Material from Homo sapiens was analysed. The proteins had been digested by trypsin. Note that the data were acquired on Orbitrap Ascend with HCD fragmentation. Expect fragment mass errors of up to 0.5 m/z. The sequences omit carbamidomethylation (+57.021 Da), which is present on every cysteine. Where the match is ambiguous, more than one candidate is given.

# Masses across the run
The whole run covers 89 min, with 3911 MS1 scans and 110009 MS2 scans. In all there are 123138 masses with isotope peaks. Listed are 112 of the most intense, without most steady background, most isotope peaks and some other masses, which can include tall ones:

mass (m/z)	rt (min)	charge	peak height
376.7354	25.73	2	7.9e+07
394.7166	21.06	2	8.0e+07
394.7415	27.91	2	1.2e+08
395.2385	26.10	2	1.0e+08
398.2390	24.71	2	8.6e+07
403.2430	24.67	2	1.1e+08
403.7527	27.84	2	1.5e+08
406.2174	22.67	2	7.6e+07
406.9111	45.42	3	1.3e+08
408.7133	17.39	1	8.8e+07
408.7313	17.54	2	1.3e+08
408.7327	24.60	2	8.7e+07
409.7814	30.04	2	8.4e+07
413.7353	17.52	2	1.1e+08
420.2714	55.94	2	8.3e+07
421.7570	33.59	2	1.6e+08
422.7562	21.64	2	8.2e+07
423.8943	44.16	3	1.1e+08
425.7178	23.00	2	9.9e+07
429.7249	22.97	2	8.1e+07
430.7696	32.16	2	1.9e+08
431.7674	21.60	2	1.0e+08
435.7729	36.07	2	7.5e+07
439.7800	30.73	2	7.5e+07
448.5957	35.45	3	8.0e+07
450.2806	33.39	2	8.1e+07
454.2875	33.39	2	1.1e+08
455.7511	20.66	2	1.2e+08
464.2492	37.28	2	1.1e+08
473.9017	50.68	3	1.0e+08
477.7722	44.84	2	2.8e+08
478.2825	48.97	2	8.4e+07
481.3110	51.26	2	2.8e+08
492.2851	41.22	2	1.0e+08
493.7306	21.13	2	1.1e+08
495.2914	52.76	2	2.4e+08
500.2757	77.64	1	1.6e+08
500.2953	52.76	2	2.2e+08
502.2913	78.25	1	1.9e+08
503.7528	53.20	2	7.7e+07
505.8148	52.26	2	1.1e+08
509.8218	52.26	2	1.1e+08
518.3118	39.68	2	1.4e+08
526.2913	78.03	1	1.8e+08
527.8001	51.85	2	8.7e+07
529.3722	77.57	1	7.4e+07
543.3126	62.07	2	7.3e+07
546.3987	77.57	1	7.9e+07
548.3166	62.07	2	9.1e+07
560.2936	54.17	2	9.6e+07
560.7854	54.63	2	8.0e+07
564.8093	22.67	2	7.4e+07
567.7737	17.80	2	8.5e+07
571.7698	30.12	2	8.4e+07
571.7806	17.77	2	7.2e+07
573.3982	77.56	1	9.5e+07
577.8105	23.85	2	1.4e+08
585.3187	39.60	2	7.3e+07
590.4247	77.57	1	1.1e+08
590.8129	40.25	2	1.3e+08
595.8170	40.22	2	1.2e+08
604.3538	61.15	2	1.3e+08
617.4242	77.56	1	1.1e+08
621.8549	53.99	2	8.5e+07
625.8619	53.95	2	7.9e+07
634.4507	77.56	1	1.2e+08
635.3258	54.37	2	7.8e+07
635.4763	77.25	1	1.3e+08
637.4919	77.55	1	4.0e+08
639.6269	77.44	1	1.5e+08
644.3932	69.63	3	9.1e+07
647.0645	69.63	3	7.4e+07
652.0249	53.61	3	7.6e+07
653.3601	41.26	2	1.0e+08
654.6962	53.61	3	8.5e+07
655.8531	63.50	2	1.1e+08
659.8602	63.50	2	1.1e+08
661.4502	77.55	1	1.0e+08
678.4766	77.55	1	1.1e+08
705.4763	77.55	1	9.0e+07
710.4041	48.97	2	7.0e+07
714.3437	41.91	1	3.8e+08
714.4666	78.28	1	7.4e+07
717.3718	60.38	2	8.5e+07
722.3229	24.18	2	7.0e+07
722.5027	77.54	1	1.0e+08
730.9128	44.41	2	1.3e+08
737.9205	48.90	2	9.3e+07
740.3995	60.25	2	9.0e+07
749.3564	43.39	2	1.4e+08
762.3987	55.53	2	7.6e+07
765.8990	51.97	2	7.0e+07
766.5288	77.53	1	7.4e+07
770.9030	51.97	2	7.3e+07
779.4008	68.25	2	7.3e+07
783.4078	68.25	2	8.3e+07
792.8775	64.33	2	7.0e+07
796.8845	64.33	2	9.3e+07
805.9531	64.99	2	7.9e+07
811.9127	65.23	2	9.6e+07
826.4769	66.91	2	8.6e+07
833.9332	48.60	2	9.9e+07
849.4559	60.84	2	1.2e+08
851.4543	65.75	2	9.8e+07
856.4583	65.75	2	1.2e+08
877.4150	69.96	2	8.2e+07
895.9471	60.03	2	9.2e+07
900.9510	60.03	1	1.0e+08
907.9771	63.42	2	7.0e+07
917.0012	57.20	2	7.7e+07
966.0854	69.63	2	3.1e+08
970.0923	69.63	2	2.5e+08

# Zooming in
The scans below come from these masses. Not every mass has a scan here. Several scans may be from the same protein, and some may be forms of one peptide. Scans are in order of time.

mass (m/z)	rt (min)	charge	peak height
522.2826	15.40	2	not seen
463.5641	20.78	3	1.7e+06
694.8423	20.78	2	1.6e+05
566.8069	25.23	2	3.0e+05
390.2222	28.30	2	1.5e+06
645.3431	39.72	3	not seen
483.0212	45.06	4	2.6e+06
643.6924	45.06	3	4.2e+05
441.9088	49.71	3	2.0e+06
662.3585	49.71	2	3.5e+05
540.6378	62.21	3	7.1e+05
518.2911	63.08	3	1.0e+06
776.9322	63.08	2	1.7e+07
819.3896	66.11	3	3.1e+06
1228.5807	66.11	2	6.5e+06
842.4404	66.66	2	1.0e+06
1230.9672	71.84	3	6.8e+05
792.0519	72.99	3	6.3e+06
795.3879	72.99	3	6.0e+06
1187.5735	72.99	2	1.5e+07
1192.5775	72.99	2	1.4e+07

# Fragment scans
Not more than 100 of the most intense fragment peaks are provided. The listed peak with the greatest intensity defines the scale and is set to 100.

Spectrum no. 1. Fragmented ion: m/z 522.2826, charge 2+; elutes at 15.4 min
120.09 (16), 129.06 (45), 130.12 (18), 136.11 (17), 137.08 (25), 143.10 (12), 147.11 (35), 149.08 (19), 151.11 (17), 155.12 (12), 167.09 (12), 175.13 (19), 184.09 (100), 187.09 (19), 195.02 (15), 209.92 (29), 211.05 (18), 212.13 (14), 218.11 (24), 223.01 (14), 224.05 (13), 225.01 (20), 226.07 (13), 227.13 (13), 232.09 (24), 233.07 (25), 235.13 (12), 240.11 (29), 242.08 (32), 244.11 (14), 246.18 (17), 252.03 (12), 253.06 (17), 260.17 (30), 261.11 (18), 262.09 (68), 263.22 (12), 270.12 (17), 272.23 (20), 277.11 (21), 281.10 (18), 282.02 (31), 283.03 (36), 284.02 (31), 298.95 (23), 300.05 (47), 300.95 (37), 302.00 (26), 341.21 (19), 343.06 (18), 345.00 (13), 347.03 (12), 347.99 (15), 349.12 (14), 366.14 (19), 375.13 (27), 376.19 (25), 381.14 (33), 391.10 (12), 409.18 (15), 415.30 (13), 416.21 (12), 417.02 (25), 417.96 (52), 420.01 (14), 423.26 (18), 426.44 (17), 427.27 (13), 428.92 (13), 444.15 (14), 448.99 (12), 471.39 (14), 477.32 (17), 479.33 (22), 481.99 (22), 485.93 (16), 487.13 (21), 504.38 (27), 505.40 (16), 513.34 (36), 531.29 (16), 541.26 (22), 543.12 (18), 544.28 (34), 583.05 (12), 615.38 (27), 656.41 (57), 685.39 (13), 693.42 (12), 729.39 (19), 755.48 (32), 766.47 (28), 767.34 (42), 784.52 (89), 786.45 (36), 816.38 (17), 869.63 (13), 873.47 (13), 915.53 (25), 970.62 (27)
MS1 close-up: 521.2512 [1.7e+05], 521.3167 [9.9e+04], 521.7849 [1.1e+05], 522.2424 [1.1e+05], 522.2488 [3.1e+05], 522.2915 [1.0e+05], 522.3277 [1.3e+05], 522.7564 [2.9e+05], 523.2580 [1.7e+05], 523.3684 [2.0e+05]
Candidates:
#1 SSSLRPGPSR - 90%
Protein: Acyl-coenzyme A diphosphatase NUDT19 (NUDT19, A8MXV4)
Labelled peaks: b4 = 375.13, b5 = 531.29, b7 = 685.39, a2 = 147.11, y1 or b2 = 175.13, b3-18 or y2-18 = 244.11, y2 or b3 = 262.09, y8 or b9 = 869.63

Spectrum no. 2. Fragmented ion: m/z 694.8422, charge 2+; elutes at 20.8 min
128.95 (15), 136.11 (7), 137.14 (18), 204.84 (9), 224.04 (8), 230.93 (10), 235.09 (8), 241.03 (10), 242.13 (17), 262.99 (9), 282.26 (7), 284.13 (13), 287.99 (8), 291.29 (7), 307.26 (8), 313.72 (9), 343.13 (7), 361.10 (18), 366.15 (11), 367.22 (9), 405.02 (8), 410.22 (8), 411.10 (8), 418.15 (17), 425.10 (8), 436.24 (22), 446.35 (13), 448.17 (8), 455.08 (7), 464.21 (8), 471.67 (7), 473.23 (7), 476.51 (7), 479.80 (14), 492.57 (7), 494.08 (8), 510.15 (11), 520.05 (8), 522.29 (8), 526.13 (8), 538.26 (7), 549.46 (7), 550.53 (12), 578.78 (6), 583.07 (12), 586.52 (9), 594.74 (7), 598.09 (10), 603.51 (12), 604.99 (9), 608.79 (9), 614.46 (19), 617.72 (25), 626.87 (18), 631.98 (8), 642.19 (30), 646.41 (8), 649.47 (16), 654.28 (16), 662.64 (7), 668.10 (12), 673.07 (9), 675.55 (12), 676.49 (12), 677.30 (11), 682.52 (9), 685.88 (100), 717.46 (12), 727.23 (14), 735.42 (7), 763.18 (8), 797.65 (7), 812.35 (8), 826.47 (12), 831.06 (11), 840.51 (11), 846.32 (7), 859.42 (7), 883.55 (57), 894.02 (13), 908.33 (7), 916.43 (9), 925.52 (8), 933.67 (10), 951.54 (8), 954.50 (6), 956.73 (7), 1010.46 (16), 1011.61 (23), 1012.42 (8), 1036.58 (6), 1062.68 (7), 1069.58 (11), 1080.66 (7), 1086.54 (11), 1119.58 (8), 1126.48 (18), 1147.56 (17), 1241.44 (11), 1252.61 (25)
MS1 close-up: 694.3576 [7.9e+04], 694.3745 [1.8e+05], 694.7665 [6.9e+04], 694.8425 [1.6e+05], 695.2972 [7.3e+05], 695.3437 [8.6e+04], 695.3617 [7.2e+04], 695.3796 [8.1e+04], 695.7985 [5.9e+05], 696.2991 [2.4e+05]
Candidates:
#1 K(+8.01)GDECELLGHSK(+8.01) - 99%
Protein: Elongation factor Tu, mitochondrial (TUFM, P49411)
Labelled peaks: y2 = 242.13, y4 = 436.24, y5 = 549.46, y8 = 951.54, y9 = 1080.66, y11 = 1252.61, y11^2+ = 626.87, b6 = 727.23, b7 = 840.51, b9 = 1010.46, b10 = 1147.56, y1-18 = 137.14, b3-18 = 291.29, a4 = 410.22, a7 = 812.35, p-18^2+ = 685.88

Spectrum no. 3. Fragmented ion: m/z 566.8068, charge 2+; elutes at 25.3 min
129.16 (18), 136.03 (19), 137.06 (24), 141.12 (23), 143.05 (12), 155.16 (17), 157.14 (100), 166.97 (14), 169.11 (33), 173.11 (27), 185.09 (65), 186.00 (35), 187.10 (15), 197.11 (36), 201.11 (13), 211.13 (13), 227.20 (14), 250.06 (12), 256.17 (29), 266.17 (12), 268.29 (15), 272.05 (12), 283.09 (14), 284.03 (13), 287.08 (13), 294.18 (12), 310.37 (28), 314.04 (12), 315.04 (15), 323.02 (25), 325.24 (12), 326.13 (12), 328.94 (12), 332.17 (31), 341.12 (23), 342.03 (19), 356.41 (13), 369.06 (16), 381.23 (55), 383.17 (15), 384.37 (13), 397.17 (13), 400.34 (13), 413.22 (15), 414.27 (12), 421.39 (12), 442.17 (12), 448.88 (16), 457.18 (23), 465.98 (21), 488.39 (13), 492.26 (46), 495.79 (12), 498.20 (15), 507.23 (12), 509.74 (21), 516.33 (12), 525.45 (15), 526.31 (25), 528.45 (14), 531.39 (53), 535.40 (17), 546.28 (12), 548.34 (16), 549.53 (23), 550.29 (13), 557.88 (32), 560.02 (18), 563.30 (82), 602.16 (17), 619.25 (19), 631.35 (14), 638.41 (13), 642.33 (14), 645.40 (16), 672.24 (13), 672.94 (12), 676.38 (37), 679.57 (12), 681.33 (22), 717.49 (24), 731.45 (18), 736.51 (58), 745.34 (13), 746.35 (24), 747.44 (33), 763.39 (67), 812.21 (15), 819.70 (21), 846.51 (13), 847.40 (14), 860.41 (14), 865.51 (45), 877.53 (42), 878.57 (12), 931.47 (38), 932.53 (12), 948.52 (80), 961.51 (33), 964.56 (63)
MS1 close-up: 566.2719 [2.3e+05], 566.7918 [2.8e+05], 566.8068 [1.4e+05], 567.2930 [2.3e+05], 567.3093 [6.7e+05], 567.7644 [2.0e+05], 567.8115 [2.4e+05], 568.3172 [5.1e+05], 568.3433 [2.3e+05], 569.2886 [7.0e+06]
Candidates:
#1 APVEGIGQPEK(+8.01) - 99%
Protein: SPRY domain-containing protein 4 (SPRYD4, Q8WW59)
Labelled peaks: y1 = 155.16, y3 = 381.23, y6 = 679.57, y7 = 736.51, y8 = 865.51, y9 = 964.56, y10^2+ = 531.39, b2 = 169.11, b3 = 268.29, b4 = 397.17, y2-18 = 266.17, y5-18 = 548.34, b10-17 = 961.51, a2 = 141.12, p-18^2+ = 557.88

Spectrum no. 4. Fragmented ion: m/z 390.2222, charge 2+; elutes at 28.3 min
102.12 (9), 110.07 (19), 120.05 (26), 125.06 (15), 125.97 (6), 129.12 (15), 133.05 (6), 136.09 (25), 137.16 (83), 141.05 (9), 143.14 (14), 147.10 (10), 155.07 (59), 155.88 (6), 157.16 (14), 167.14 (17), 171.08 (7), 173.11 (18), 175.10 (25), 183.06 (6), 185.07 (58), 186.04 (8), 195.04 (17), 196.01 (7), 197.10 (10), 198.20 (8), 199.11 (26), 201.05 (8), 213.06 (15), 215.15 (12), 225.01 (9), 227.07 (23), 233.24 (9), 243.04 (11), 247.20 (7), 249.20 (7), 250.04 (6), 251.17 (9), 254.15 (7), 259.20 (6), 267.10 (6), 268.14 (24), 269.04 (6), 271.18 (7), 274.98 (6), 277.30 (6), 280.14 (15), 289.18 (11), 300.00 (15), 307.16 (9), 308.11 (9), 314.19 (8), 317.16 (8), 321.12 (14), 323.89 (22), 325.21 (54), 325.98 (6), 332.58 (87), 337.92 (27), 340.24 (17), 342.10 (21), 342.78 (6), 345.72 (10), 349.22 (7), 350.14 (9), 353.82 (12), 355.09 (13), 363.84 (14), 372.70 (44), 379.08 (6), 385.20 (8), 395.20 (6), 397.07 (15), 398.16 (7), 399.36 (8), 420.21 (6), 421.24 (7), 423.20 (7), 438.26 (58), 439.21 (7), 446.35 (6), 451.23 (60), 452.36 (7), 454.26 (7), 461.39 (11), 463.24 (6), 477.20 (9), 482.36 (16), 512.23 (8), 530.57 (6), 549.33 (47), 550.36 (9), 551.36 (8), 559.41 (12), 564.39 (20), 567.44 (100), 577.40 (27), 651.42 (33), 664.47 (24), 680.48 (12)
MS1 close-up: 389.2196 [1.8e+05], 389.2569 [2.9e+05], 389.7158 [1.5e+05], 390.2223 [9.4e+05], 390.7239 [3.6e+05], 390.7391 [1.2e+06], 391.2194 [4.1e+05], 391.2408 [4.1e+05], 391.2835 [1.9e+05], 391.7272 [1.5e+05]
Candidates:
#1 DPELGLK(+8.01) - 99%
Protein: Elongation factor Tu, mitochondrial (TUFM, P49411)
Labelled peaks: y1 = 155.07, y2 = 268.14, y3 = 325.21, y4 = 438.26, y5 = 567.44, y6 = 664.47, y6^2+ = 332.58, b2 = 213.06, b3 = 342.10, b5 = 512.23, y1-18 = 137.16, y2-17 = 251.17, y3-18 = 307.16, y4-17 = 421.24, b2-18 = 195.04, a2 = 185.07, a3 = 314.19, y4 iso1 = 439.21

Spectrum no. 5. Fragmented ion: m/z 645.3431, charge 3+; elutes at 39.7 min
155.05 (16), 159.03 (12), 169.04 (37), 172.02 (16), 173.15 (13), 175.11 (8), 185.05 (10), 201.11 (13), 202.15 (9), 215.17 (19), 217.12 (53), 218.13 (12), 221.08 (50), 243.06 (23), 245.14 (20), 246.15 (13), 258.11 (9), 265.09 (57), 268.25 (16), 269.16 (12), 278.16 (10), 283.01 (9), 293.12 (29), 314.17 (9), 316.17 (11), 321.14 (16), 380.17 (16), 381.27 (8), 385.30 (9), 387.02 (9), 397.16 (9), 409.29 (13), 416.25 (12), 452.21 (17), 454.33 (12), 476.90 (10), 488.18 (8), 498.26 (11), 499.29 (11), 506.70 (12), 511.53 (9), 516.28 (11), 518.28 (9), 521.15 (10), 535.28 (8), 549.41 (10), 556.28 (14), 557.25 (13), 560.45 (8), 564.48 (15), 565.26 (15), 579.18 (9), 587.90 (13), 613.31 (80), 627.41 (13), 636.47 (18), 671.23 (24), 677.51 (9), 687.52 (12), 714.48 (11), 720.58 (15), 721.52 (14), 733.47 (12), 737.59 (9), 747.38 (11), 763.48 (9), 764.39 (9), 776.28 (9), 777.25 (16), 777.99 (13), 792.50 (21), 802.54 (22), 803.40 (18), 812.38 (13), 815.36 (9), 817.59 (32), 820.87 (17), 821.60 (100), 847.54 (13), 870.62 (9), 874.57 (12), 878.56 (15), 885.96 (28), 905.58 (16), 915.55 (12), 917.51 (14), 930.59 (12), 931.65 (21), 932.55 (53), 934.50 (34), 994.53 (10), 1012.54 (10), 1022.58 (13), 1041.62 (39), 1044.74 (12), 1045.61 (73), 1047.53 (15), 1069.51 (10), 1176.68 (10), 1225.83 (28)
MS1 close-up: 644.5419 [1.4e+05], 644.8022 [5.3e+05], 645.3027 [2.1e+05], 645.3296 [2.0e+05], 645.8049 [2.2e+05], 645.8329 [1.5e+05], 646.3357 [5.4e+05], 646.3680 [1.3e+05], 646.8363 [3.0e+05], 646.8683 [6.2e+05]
Candidates:
#1 YESLTDPSK(+8.01)LDSGK(+8.01)ELK(+8.01) - 99%
Protein: Heat shock protein HSP 90-beta (HSP90AB1, P08238) (or a close relative)
Labelled peaks: y1 = 155.05, y2 = 268.25, y3 = 397.16, y6 = 677.51, y7 = 792.50, y8 = 905.58, y9 = 1041.62, y11 = 1225.83, y11^2+ = 613.31, y12^2+ = 671.23, y14^2+ = 777.99, y15^2+ = 821.60, y16^2+ = 885.96, b2 = 293.12, b3 = 380.17, a2 = 265.09

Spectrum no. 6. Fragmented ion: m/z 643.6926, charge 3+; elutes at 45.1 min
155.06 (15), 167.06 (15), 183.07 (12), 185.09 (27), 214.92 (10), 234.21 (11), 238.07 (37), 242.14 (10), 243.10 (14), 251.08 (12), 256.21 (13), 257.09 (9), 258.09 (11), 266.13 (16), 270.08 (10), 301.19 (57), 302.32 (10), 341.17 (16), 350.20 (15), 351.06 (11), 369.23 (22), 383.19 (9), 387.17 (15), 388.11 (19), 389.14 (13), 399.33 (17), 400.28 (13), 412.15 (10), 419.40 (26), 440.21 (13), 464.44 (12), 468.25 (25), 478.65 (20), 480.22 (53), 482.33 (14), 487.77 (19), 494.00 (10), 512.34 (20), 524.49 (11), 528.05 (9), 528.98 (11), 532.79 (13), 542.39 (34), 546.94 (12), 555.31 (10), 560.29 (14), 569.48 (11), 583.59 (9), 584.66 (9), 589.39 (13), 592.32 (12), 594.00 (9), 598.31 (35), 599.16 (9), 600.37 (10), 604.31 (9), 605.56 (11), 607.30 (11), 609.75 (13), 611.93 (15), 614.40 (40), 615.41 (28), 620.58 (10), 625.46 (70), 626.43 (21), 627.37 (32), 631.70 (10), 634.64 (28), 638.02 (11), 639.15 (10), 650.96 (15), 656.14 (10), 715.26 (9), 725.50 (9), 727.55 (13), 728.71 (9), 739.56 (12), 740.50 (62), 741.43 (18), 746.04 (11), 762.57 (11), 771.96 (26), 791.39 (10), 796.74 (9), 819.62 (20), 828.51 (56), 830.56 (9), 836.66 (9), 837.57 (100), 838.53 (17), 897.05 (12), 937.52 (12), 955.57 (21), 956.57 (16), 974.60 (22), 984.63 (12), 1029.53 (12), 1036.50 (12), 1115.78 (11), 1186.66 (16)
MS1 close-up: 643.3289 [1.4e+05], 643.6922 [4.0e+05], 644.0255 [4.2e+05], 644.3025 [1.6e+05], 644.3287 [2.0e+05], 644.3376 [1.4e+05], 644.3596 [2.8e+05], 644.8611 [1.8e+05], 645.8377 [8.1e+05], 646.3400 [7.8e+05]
Candidates:
#1 K(+8.01)HLEINPDHPIVETLR(+10.01) - 98%
Protein: Heat shock protein HSP 90-beta (HSP90AB1, P08238)
Labelled peaks: y1 = 185.09, y3 = 399.33, y5 = 627.37, y6 = 740.50, y7 = 837.57, y8 = 974.60, y8^2+ = 487.77, y10 = 1186.66, y10^2+ = 594.00, y11^2+ = 650.96, y13^2+ = 771.96, y14^2+ = 828.51, y15^2+ = 897.05, y15^3+ = 598.31, b8 = 955.57, b9^2+ = 546.94, b2-18 = 256.21, b6-18 = 725.50, b8-18 = 937.52, y6 iso1 = 741.43, y7 iso1 = 838.53, b8 iso1 = 956.57

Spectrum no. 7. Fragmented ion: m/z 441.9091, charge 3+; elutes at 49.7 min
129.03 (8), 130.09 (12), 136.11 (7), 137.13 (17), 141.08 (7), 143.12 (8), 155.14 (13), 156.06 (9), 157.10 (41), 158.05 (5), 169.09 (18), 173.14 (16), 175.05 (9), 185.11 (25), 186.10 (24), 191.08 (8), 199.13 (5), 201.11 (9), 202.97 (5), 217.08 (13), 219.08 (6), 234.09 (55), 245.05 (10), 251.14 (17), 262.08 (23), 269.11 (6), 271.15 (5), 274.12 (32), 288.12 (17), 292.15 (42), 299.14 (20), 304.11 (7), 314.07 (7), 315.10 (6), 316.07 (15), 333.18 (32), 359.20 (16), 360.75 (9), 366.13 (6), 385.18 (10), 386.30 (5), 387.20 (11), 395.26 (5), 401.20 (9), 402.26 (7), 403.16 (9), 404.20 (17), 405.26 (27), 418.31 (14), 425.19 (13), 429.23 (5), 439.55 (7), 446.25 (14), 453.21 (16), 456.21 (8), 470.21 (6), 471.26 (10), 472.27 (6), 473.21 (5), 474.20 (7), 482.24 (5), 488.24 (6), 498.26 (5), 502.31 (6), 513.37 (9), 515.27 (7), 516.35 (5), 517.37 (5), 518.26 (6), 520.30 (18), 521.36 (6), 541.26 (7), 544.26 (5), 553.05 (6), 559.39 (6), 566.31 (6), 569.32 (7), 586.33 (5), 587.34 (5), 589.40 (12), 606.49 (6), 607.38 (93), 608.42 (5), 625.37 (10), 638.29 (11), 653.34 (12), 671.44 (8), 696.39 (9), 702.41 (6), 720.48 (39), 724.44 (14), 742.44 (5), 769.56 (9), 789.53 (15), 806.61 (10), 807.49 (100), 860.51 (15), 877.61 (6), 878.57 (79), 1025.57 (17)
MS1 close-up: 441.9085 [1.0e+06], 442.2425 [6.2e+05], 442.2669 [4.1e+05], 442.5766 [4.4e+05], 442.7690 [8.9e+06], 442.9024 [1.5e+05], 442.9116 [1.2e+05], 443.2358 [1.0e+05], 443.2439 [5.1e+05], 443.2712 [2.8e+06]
Candidates:
#1 LANFASLSDLHK(+8.01) - 99%
Protein: Acyl-coenzyme A diphosphatase NUDT19 (NUDT19, A8MXV4)
Labelled peaks: y1 = 155.14, y2 = 292.15, y3 = 405.26, y4 = 520.30, y5 = 607.38, y6 = 720.48, y6^2+ = 360.75, y7 = 807.49, y7^2+ = 404.20, y8 = 878.57, y9 = 1025.57, y9^2+ = 513.37, b2 = 185.11, b3 = 299.14, b4 = 446.25, b5 = 517.37, b7^2+ = 359.20, y1-18 = 137.13, y2-18 = 274.12, y4-18 = 502.31, y6-18 = 702.41, y8-18 = 860.51, b4-17 = 429.23, b6-18 = 586.33, b6-17 = 587.34, a2 = 157.10, a3 = 271.15, y4 iso1 = 521.36, y5 iso1 = 608.42

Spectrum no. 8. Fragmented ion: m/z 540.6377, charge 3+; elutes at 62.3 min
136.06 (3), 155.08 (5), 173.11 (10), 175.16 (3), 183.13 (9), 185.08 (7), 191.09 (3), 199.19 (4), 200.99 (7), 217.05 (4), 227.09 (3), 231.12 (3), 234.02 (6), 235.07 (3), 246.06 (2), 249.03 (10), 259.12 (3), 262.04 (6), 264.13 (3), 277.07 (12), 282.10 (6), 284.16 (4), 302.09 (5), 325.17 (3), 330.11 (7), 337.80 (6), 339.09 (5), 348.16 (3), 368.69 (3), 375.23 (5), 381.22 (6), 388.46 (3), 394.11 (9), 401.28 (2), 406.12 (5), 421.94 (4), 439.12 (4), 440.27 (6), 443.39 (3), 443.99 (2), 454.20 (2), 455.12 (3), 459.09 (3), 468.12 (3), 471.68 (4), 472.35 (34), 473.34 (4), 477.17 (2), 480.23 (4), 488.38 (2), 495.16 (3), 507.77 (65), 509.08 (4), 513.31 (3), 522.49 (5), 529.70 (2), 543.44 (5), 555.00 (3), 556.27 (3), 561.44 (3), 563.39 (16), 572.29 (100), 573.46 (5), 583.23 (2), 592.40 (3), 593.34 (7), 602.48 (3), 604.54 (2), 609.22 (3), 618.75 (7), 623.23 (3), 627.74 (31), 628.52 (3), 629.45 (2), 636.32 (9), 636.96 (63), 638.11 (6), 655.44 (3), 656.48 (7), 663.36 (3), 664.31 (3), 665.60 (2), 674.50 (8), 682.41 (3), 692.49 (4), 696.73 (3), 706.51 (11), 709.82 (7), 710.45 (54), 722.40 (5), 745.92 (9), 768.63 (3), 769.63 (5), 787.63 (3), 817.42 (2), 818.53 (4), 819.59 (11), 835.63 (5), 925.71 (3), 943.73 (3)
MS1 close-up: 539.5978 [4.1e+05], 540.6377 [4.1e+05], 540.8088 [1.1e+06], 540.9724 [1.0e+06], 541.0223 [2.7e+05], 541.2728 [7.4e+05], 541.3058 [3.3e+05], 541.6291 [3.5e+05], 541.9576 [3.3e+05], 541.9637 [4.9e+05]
Candidates:
#1 EAFEEAGVLLLR(+10.01)PR(+10.01) - 99%
Protein: Acyl-coenzyme A diphosphatase NUDT19 (NUDT19, A8MXV4)
Labelled peaks: y1 = 185.08, y2 = 282.10, y5 = 674.50, y6^2+ = 394.11, y8^2+ = 472.35, y9^2+ = 507.77, y10^2+ = 572.29, y11^2+ = 636.96, y12^2+ = 710.45, y13^2+ = 745.92, b2 = 200.99, b3 = 348.16, b4 = 477.17, y10-18^2+ = 563.39, b2-18 = 183.13, a2 = 173.11

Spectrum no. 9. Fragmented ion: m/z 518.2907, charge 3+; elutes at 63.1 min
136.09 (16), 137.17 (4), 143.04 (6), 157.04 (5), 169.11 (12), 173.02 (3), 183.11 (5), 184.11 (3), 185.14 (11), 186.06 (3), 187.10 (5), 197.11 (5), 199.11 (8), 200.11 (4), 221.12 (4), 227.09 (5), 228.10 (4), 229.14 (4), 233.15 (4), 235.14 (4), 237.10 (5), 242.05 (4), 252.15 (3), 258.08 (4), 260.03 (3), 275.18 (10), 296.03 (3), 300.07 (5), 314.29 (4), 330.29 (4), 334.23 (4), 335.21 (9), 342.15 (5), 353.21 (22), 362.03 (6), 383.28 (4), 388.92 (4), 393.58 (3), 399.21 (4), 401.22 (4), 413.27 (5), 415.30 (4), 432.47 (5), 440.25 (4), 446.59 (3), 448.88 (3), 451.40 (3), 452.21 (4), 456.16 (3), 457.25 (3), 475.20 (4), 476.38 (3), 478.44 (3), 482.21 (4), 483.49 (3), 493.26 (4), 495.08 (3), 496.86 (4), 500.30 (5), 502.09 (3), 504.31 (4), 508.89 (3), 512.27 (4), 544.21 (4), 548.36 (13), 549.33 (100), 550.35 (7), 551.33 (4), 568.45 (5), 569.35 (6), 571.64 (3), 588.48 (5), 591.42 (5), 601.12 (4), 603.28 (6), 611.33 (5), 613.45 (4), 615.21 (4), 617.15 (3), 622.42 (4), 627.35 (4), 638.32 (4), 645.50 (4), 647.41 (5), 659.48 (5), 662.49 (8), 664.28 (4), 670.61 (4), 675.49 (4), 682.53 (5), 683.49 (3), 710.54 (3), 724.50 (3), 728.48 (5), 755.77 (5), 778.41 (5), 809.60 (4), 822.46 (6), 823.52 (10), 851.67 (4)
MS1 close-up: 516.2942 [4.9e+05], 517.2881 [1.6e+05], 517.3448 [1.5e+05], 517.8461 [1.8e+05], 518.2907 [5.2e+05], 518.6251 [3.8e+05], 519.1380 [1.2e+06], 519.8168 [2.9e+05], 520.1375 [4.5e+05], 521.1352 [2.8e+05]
Candidates:
#1 LLDAVDTYIPVPAR(+10.01) - 99%
Protein: Elongation factor Tu, mitochondrial (TUFM, P49411)
Labelled peaks: y1 = 185.14, y3 = 353.21, y5 = 549.33, y5^2+ = 275.18, y6 = 662.49, b3 = 342.15, b6 = 627.35, b7 = 728.48, y3-18 = 335.21, imm. Y = 136.09, y5 iso1 = 550.35

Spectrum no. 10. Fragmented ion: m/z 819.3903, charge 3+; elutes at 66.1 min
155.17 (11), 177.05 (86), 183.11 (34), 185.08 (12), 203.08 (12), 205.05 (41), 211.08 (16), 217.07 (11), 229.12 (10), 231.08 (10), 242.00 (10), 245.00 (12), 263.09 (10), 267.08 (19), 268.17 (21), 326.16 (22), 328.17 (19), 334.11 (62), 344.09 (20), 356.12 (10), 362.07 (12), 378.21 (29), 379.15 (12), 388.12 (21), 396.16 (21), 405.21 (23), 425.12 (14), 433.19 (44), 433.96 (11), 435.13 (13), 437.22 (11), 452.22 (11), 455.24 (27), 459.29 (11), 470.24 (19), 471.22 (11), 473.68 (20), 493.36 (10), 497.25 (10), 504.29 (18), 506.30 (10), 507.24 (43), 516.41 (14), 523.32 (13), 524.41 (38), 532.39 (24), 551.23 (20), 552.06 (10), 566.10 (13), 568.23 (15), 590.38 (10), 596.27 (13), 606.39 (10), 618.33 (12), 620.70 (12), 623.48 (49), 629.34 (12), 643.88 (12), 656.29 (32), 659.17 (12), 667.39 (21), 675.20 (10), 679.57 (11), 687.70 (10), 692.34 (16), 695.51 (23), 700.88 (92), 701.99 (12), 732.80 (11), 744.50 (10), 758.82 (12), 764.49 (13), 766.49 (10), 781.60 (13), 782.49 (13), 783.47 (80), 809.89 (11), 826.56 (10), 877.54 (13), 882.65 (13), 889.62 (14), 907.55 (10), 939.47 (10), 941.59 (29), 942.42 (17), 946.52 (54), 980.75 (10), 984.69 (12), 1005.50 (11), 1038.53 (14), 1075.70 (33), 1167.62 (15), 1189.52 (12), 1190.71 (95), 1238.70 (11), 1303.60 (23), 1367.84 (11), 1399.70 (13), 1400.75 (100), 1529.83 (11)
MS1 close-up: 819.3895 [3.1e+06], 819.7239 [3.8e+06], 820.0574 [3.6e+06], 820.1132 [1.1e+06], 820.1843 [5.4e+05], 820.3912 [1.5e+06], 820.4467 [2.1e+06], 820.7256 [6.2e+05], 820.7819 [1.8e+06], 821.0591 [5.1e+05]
Candidates:
#1 GFEVVYMTEPIDEYCVQQLK(+8.01) - 99%
Protein: Heat shock protein HSP 90-beta (HSP90AB1, P08238) (or a close relative)
Labelled peaks: y1 = 155.17, y2 = 268.17, y3 = 396.16, y4 = 524.41, y5 = 623.48, y6 = 783.47, y7 = 946.52, y8 = 1075.70, y9 = 1190.71, y10 = 1303.60, y11 = 1400.75, y11^2+ = 700.88, y12 = 1529.83, b2 = 205.05, b3 = 334.11, b4 = 433.19, b5 = 532.39, b6 = 695.51, b7 = 826.56, y3-18 = 378.21, y4-18 = 506.30, y5-17 = 606.39, y6-17 = 766.49, b9-18 = 1038.53, a2 = 177.05

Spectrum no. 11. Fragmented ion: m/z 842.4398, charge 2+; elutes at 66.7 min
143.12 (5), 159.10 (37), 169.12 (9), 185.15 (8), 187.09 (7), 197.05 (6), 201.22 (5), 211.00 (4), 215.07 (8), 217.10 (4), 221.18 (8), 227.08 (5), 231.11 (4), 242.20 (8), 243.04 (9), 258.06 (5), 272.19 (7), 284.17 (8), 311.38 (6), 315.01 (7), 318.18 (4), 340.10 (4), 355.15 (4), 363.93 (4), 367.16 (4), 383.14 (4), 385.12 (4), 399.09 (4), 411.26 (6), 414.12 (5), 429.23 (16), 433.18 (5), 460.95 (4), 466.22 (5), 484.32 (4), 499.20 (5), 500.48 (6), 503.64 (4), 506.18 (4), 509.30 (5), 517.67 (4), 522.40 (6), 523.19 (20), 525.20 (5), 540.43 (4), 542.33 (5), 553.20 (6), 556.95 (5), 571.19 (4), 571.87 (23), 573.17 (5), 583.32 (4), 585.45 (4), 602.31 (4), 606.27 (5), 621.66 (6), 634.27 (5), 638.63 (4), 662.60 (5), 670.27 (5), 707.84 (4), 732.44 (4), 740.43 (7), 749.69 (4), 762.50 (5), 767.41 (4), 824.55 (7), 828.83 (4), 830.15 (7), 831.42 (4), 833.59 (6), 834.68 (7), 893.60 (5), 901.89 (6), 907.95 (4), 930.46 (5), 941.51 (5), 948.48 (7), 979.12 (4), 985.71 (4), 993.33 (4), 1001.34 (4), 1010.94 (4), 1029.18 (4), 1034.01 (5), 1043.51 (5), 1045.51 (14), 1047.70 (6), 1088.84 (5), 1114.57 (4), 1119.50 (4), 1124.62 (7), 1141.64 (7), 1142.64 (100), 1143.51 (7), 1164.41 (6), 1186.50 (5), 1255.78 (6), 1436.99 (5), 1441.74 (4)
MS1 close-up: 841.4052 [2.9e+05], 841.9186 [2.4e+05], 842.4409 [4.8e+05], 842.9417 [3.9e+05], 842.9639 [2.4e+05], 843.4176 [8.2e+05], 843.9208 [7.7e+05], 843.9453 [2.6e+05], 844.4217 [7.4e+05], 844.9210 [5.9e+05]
Candidates:
#1 EIWLPPPQFYEVR(+10.01) - 99%
Protein: Acyl-coenzyme A diphosphatase NUDT19 (NUDT19, A8MXV4)
Labelled peaks: y1 = 185.15, y2 = 284.17, y7 = 948.48, y8 = 1045.51, y8^2+ = 523.19, y9 = 1142.64, y9^2+ = 571.87, y11 = 1441.74, b2 = 243.04, b3 = 429.23, b4 = 542.33, y7-18 = 930.46, y9-18 = 1124.62, b3-18 = 411.26, a2 = 215.07, imm. W = 159.10, y9 iso1 = 1143.51

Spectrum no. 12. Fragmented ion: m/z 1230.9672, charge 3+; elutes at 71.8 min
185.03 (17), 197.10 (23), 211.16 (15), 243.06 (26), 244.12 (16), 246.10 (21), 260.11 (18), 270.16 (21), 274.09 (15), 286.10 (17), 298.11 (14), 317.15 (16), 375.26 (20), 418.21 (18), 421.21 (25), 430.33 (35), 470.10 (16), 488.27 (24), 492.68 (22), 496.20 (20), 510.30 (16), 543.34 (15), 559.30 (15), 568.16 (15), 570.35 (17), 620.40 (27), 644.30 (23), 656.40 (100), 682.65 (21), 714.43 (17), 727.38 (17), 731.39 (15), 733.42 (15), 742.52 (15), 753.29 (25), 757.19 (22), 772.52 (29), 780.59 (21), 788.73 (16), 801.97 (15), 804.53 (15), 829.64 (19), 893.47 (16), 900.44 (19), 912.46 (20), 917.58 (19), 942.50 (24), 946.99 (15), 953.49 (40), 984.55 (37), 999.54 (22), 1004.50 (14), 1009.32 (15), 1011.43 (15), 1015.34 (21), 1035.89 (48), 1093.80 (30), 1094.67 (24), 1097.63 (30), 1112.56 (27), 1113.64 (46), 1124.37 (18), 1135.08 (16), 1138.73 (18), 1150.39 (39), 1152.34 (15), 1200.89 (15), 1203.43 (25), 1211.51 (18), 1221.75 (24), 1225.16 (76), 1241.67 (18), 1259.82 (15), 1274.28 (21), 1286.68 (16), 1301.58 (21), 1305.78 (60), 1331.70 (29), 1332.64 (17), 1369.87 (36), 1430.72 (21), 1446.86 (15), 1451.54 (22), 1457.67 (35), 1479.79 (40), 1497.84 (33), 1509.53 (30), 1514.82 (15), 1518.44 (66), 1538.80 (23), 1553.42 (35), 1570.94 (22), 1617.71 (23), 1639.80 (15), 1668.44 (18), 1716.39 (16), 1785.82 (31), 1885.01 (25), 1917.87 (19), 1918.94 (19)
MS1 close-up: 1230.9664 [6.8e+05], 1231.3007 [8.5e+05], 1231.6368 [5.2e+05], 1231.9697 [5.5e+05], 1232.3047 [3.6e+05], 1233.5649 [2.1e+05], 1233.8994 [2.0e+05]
Candidates:
#1 ELLTEFGYKGEETPVIVGSALCALEGRDPELGLK - 99%
Protein: Elongation factor Tu, mitochondrial (TUFM, P49411)
Labelled peaks: y2 = 260.11, y3 = 317.15, y4 = 430.33, y5 = 559.30, y6 = 656.40, y9 = 984.55, y10 = 1113.64, y13 = 1457.67, y14 = 1570.94, y17 = 1785.82, y17^2+ = 893.47, y18 = 1885.01, y19^2+ = 999.54, y21^2+ = 1097.63, y25^2+ = 1305.78, y26^2+ = 1369.87, y27^2+ = 1451.54, y28^2+ = 1479.79, y29^2+ = 1553.42, y29^3+ = 1035.89, y30^2+ = 1617.71, y31^2+ = 1668.44, y32^3+ = 1150.39, b2 = 243.06, b6 = 733.42, b13 = 1497.84, b28^2+ = 1518.44, b8 or b17^2+ = 953.49, p-18^3+ = 1225.16

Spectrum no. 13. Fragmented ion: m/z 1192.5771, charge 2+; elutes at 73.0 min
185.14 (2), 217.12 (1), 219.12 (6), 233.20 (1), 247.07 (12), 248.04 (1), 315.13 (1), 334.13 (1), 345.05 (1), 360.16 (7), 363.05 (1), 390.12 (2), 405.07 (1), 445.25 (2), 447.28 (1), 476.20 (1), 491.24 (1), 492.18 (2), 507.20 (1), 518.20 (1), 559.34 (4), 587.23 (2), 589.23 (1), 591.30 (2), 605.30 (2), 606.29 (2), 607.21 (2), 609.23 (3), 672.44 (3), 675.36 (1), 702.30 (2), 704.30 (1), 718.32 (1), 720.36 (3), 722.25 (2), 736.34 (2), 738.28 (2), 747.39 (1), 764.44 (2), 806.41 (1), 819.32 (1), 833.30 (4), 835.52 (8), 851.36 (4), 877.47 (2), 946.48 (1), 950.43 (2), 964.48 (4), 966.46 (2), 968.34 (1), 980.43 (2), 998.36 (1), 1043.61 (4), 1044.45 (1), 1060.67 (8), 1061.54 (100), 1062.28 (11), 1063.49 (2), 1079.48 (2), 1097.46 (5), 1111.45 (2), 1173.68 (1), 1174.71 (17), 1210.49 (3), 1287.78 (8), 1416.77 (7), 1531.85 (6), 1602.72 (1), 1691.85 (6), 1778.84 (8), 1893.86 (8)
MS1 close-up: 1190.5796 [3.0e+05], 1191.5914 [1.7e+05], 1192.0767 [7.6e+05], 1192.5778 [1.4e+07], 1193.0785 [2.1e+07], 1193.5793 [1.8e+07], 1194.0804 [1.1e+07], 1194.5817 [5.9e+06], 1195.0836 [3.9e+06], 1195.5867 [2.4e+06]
Candidates:
#1 VFIMDSCDELIPEYLNFIR(+10.01) - 99%
Protein: Heat shock protein HSP 90-beta (HSP90AB1, P08238)
Labelled peaks: y1 = 185.14, y3 = 445.25, y4 = 559.34, y5 = 672.44, y6 = 835.52, y7 = 964.48, y8 = 1061.54, y9 = 1174.71, y10 = 1287.78, y11 = 1416.77, y12 = 1531.85, y13 = 1691.85, y14 = 1778.84, y15 = 1893.86, b2 = 247.07, b3 = 360.16, b9 = 1097.46, b10 = 1210.49, y8-18 = 1043.61, y17-18^2+ = 1060.67, b9-18 = 1079.48, a2 = 219.12

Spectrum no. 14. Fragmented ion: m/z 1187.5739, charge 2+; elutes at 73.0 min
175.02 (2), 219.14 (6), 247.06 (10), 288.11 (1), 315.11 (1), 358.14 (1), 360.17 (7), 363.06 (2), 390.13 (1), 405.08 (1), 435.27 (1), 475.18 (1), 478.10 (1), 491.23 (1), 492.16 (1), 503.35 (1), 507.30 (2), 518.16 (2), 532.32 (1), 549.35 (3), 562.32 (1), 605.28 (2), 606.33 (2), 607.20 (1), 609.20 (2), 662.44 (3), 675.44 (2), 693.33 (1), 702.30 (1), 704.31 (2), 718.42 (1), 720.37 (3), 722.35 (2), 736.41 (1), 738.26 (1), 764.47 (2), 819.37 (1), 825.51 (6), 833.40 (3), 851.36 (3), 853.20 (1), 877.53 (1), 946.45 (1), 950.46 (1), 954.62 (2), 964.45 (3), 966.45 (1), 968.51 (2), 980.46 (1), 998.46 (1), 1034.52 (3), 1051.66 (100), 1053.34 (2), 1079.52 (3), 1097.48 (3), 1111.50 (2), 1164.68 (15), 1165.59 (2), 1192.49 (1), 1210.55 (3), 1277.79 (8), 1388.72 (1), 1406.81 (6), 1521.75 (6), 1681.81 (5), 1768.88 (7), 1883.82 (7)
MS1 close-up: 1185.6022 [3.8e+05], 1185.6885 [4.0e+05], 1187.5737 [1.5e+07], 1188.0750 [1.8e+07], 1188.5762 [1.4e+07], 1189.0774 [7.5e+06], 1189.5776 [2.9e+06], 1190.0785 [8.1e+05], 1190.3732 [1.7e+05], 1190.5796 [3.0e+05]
Compared with scan 13, the neutral mass is about 10.01 Da lighter. The peaks in common include that scan's b2, b3, b9 and b10. Shifted by that mass: scan 13's y3 to 435.27, y4 to 549.35, y5 to 662.44, y6 to 825.51, y8 to 1051.66.
Candidates:
#1 VFIMDSCDELIPEYLNFIR - 99%
Protein: Heat shock protein HSP 90-beta (HSP90AB1, P08238)
Labelled peaks: y3 = 435.27, y4 = 549.35, y5 = 662.44, y6 = 825.51, y8 = 1051.66, y9 = 1164.68, y10 = 1277.79, y11 = 1406.81, y13 = 1681.81, y14 = 1768.88, y15 = 1883.82, b2 = 247.06, b3 = 360.17, b5 = 606.33, b9 = 1097.48, b10 = 1210.55, y8-17 = 1034.52, b9-18 = 1079.52, a2 = 219.14, y9 iso1 = 1165.59

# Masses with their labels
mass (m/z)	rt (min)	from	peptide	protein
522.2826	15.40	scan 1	SSSLRPGPSR	NUDT19
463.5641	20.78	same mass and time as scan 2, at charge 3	K(+8.01)GDECELLGHSK(+8.01)	TUFM
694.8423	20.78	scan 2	K(+8.01)GDECELLGHSK(+8.01)	TUFM
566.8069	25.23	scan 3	APVEGIGQPEK(+8.01)	SPRYD4
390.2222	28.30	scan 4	DPELGLK(+8.01)	TUFM
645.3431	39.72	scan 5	YESLTDPSK(+8.01)LDSGK(+8.01)ELK(+8.01)	HSP90AB1 (or a close relative)
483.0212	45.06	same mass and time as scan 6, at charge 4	K(+8.01)HLEINPDHPIVETLR(+10.01)	HSP90AB1
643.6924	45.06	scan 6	K(+8.01)HLEINPDHPIVETLR(+10.01)	HSP90AB1
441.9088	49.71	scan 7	LANFASLSDLHK(+8.01)	NUDT19
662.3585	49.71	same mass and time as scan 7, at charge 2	LANFASLSDLHK(+8.01)	NUDT19
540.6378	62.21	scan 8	EAFEEAGVLLLR(+10.01)PR(+10.01)	NUDT19
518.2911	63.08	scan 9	LLDAVDTYIPVPAR(+10.01)	TUFM
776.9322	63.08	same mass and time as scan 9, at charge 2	LLDAVDTYIPVPAR(+10.01)	TUFM
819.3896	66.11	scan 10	GFEVVYMTEPIDEYCVQQLK(+8.01)	HSP90AB1 (or a close relative)
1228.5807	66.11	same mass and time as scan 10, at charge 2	GFEVVYMTEPIDEYCVQQLK(+8.01)	HSP90AB1 (or a close relative)
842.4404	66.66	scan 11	EIWLPPPQFYEVR(+10.01)	NUDT19
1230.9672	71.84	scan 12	ELLTEFGYKGEETPVIVGSALCALEGRDPELGLK	TUFM
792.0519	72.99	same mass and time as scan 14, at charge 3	VFIMDSCDELIPEYLNFIR	HSP90AB1
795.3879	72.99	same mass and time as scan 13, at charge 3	VFIMDSCDELIPEYLNFIR(+10.01)	HSP90AB1
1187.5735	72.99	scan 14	VFIMDSCDELIPEYLNFIR	HSP90AB1
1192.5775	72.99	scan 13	VFIMDSCDELIPEYLNFIR(+10.01)	HSP90AB1

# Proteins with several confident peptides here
- Scans 1, 7, 8 and 11: 4 peptides of Acyl-coenzyme A diphosphatase NUDT19 (NUDT19, A8MXV4). These scans cover residues 2-11, 131-144, 253-265 and 267-278 of its 375 residues.
- Scans 2, 4, 9 and 12: 4 peptides of Elongation factor Tu, mitochondrial (TUFM, P49411). These scans cover residues 204-237, 242-255 and 289-300 of its 455 residues.
- Scans 5, 6, 10, 13 and 14: 4 peptides of Heat shock protein HSP 90-beta (HSP90AB1, P08238). These scans cover residues 56-72, 360-378, 507-526 and 624-639 of its 724 residues. 2 of the peptides could also come from a close relative.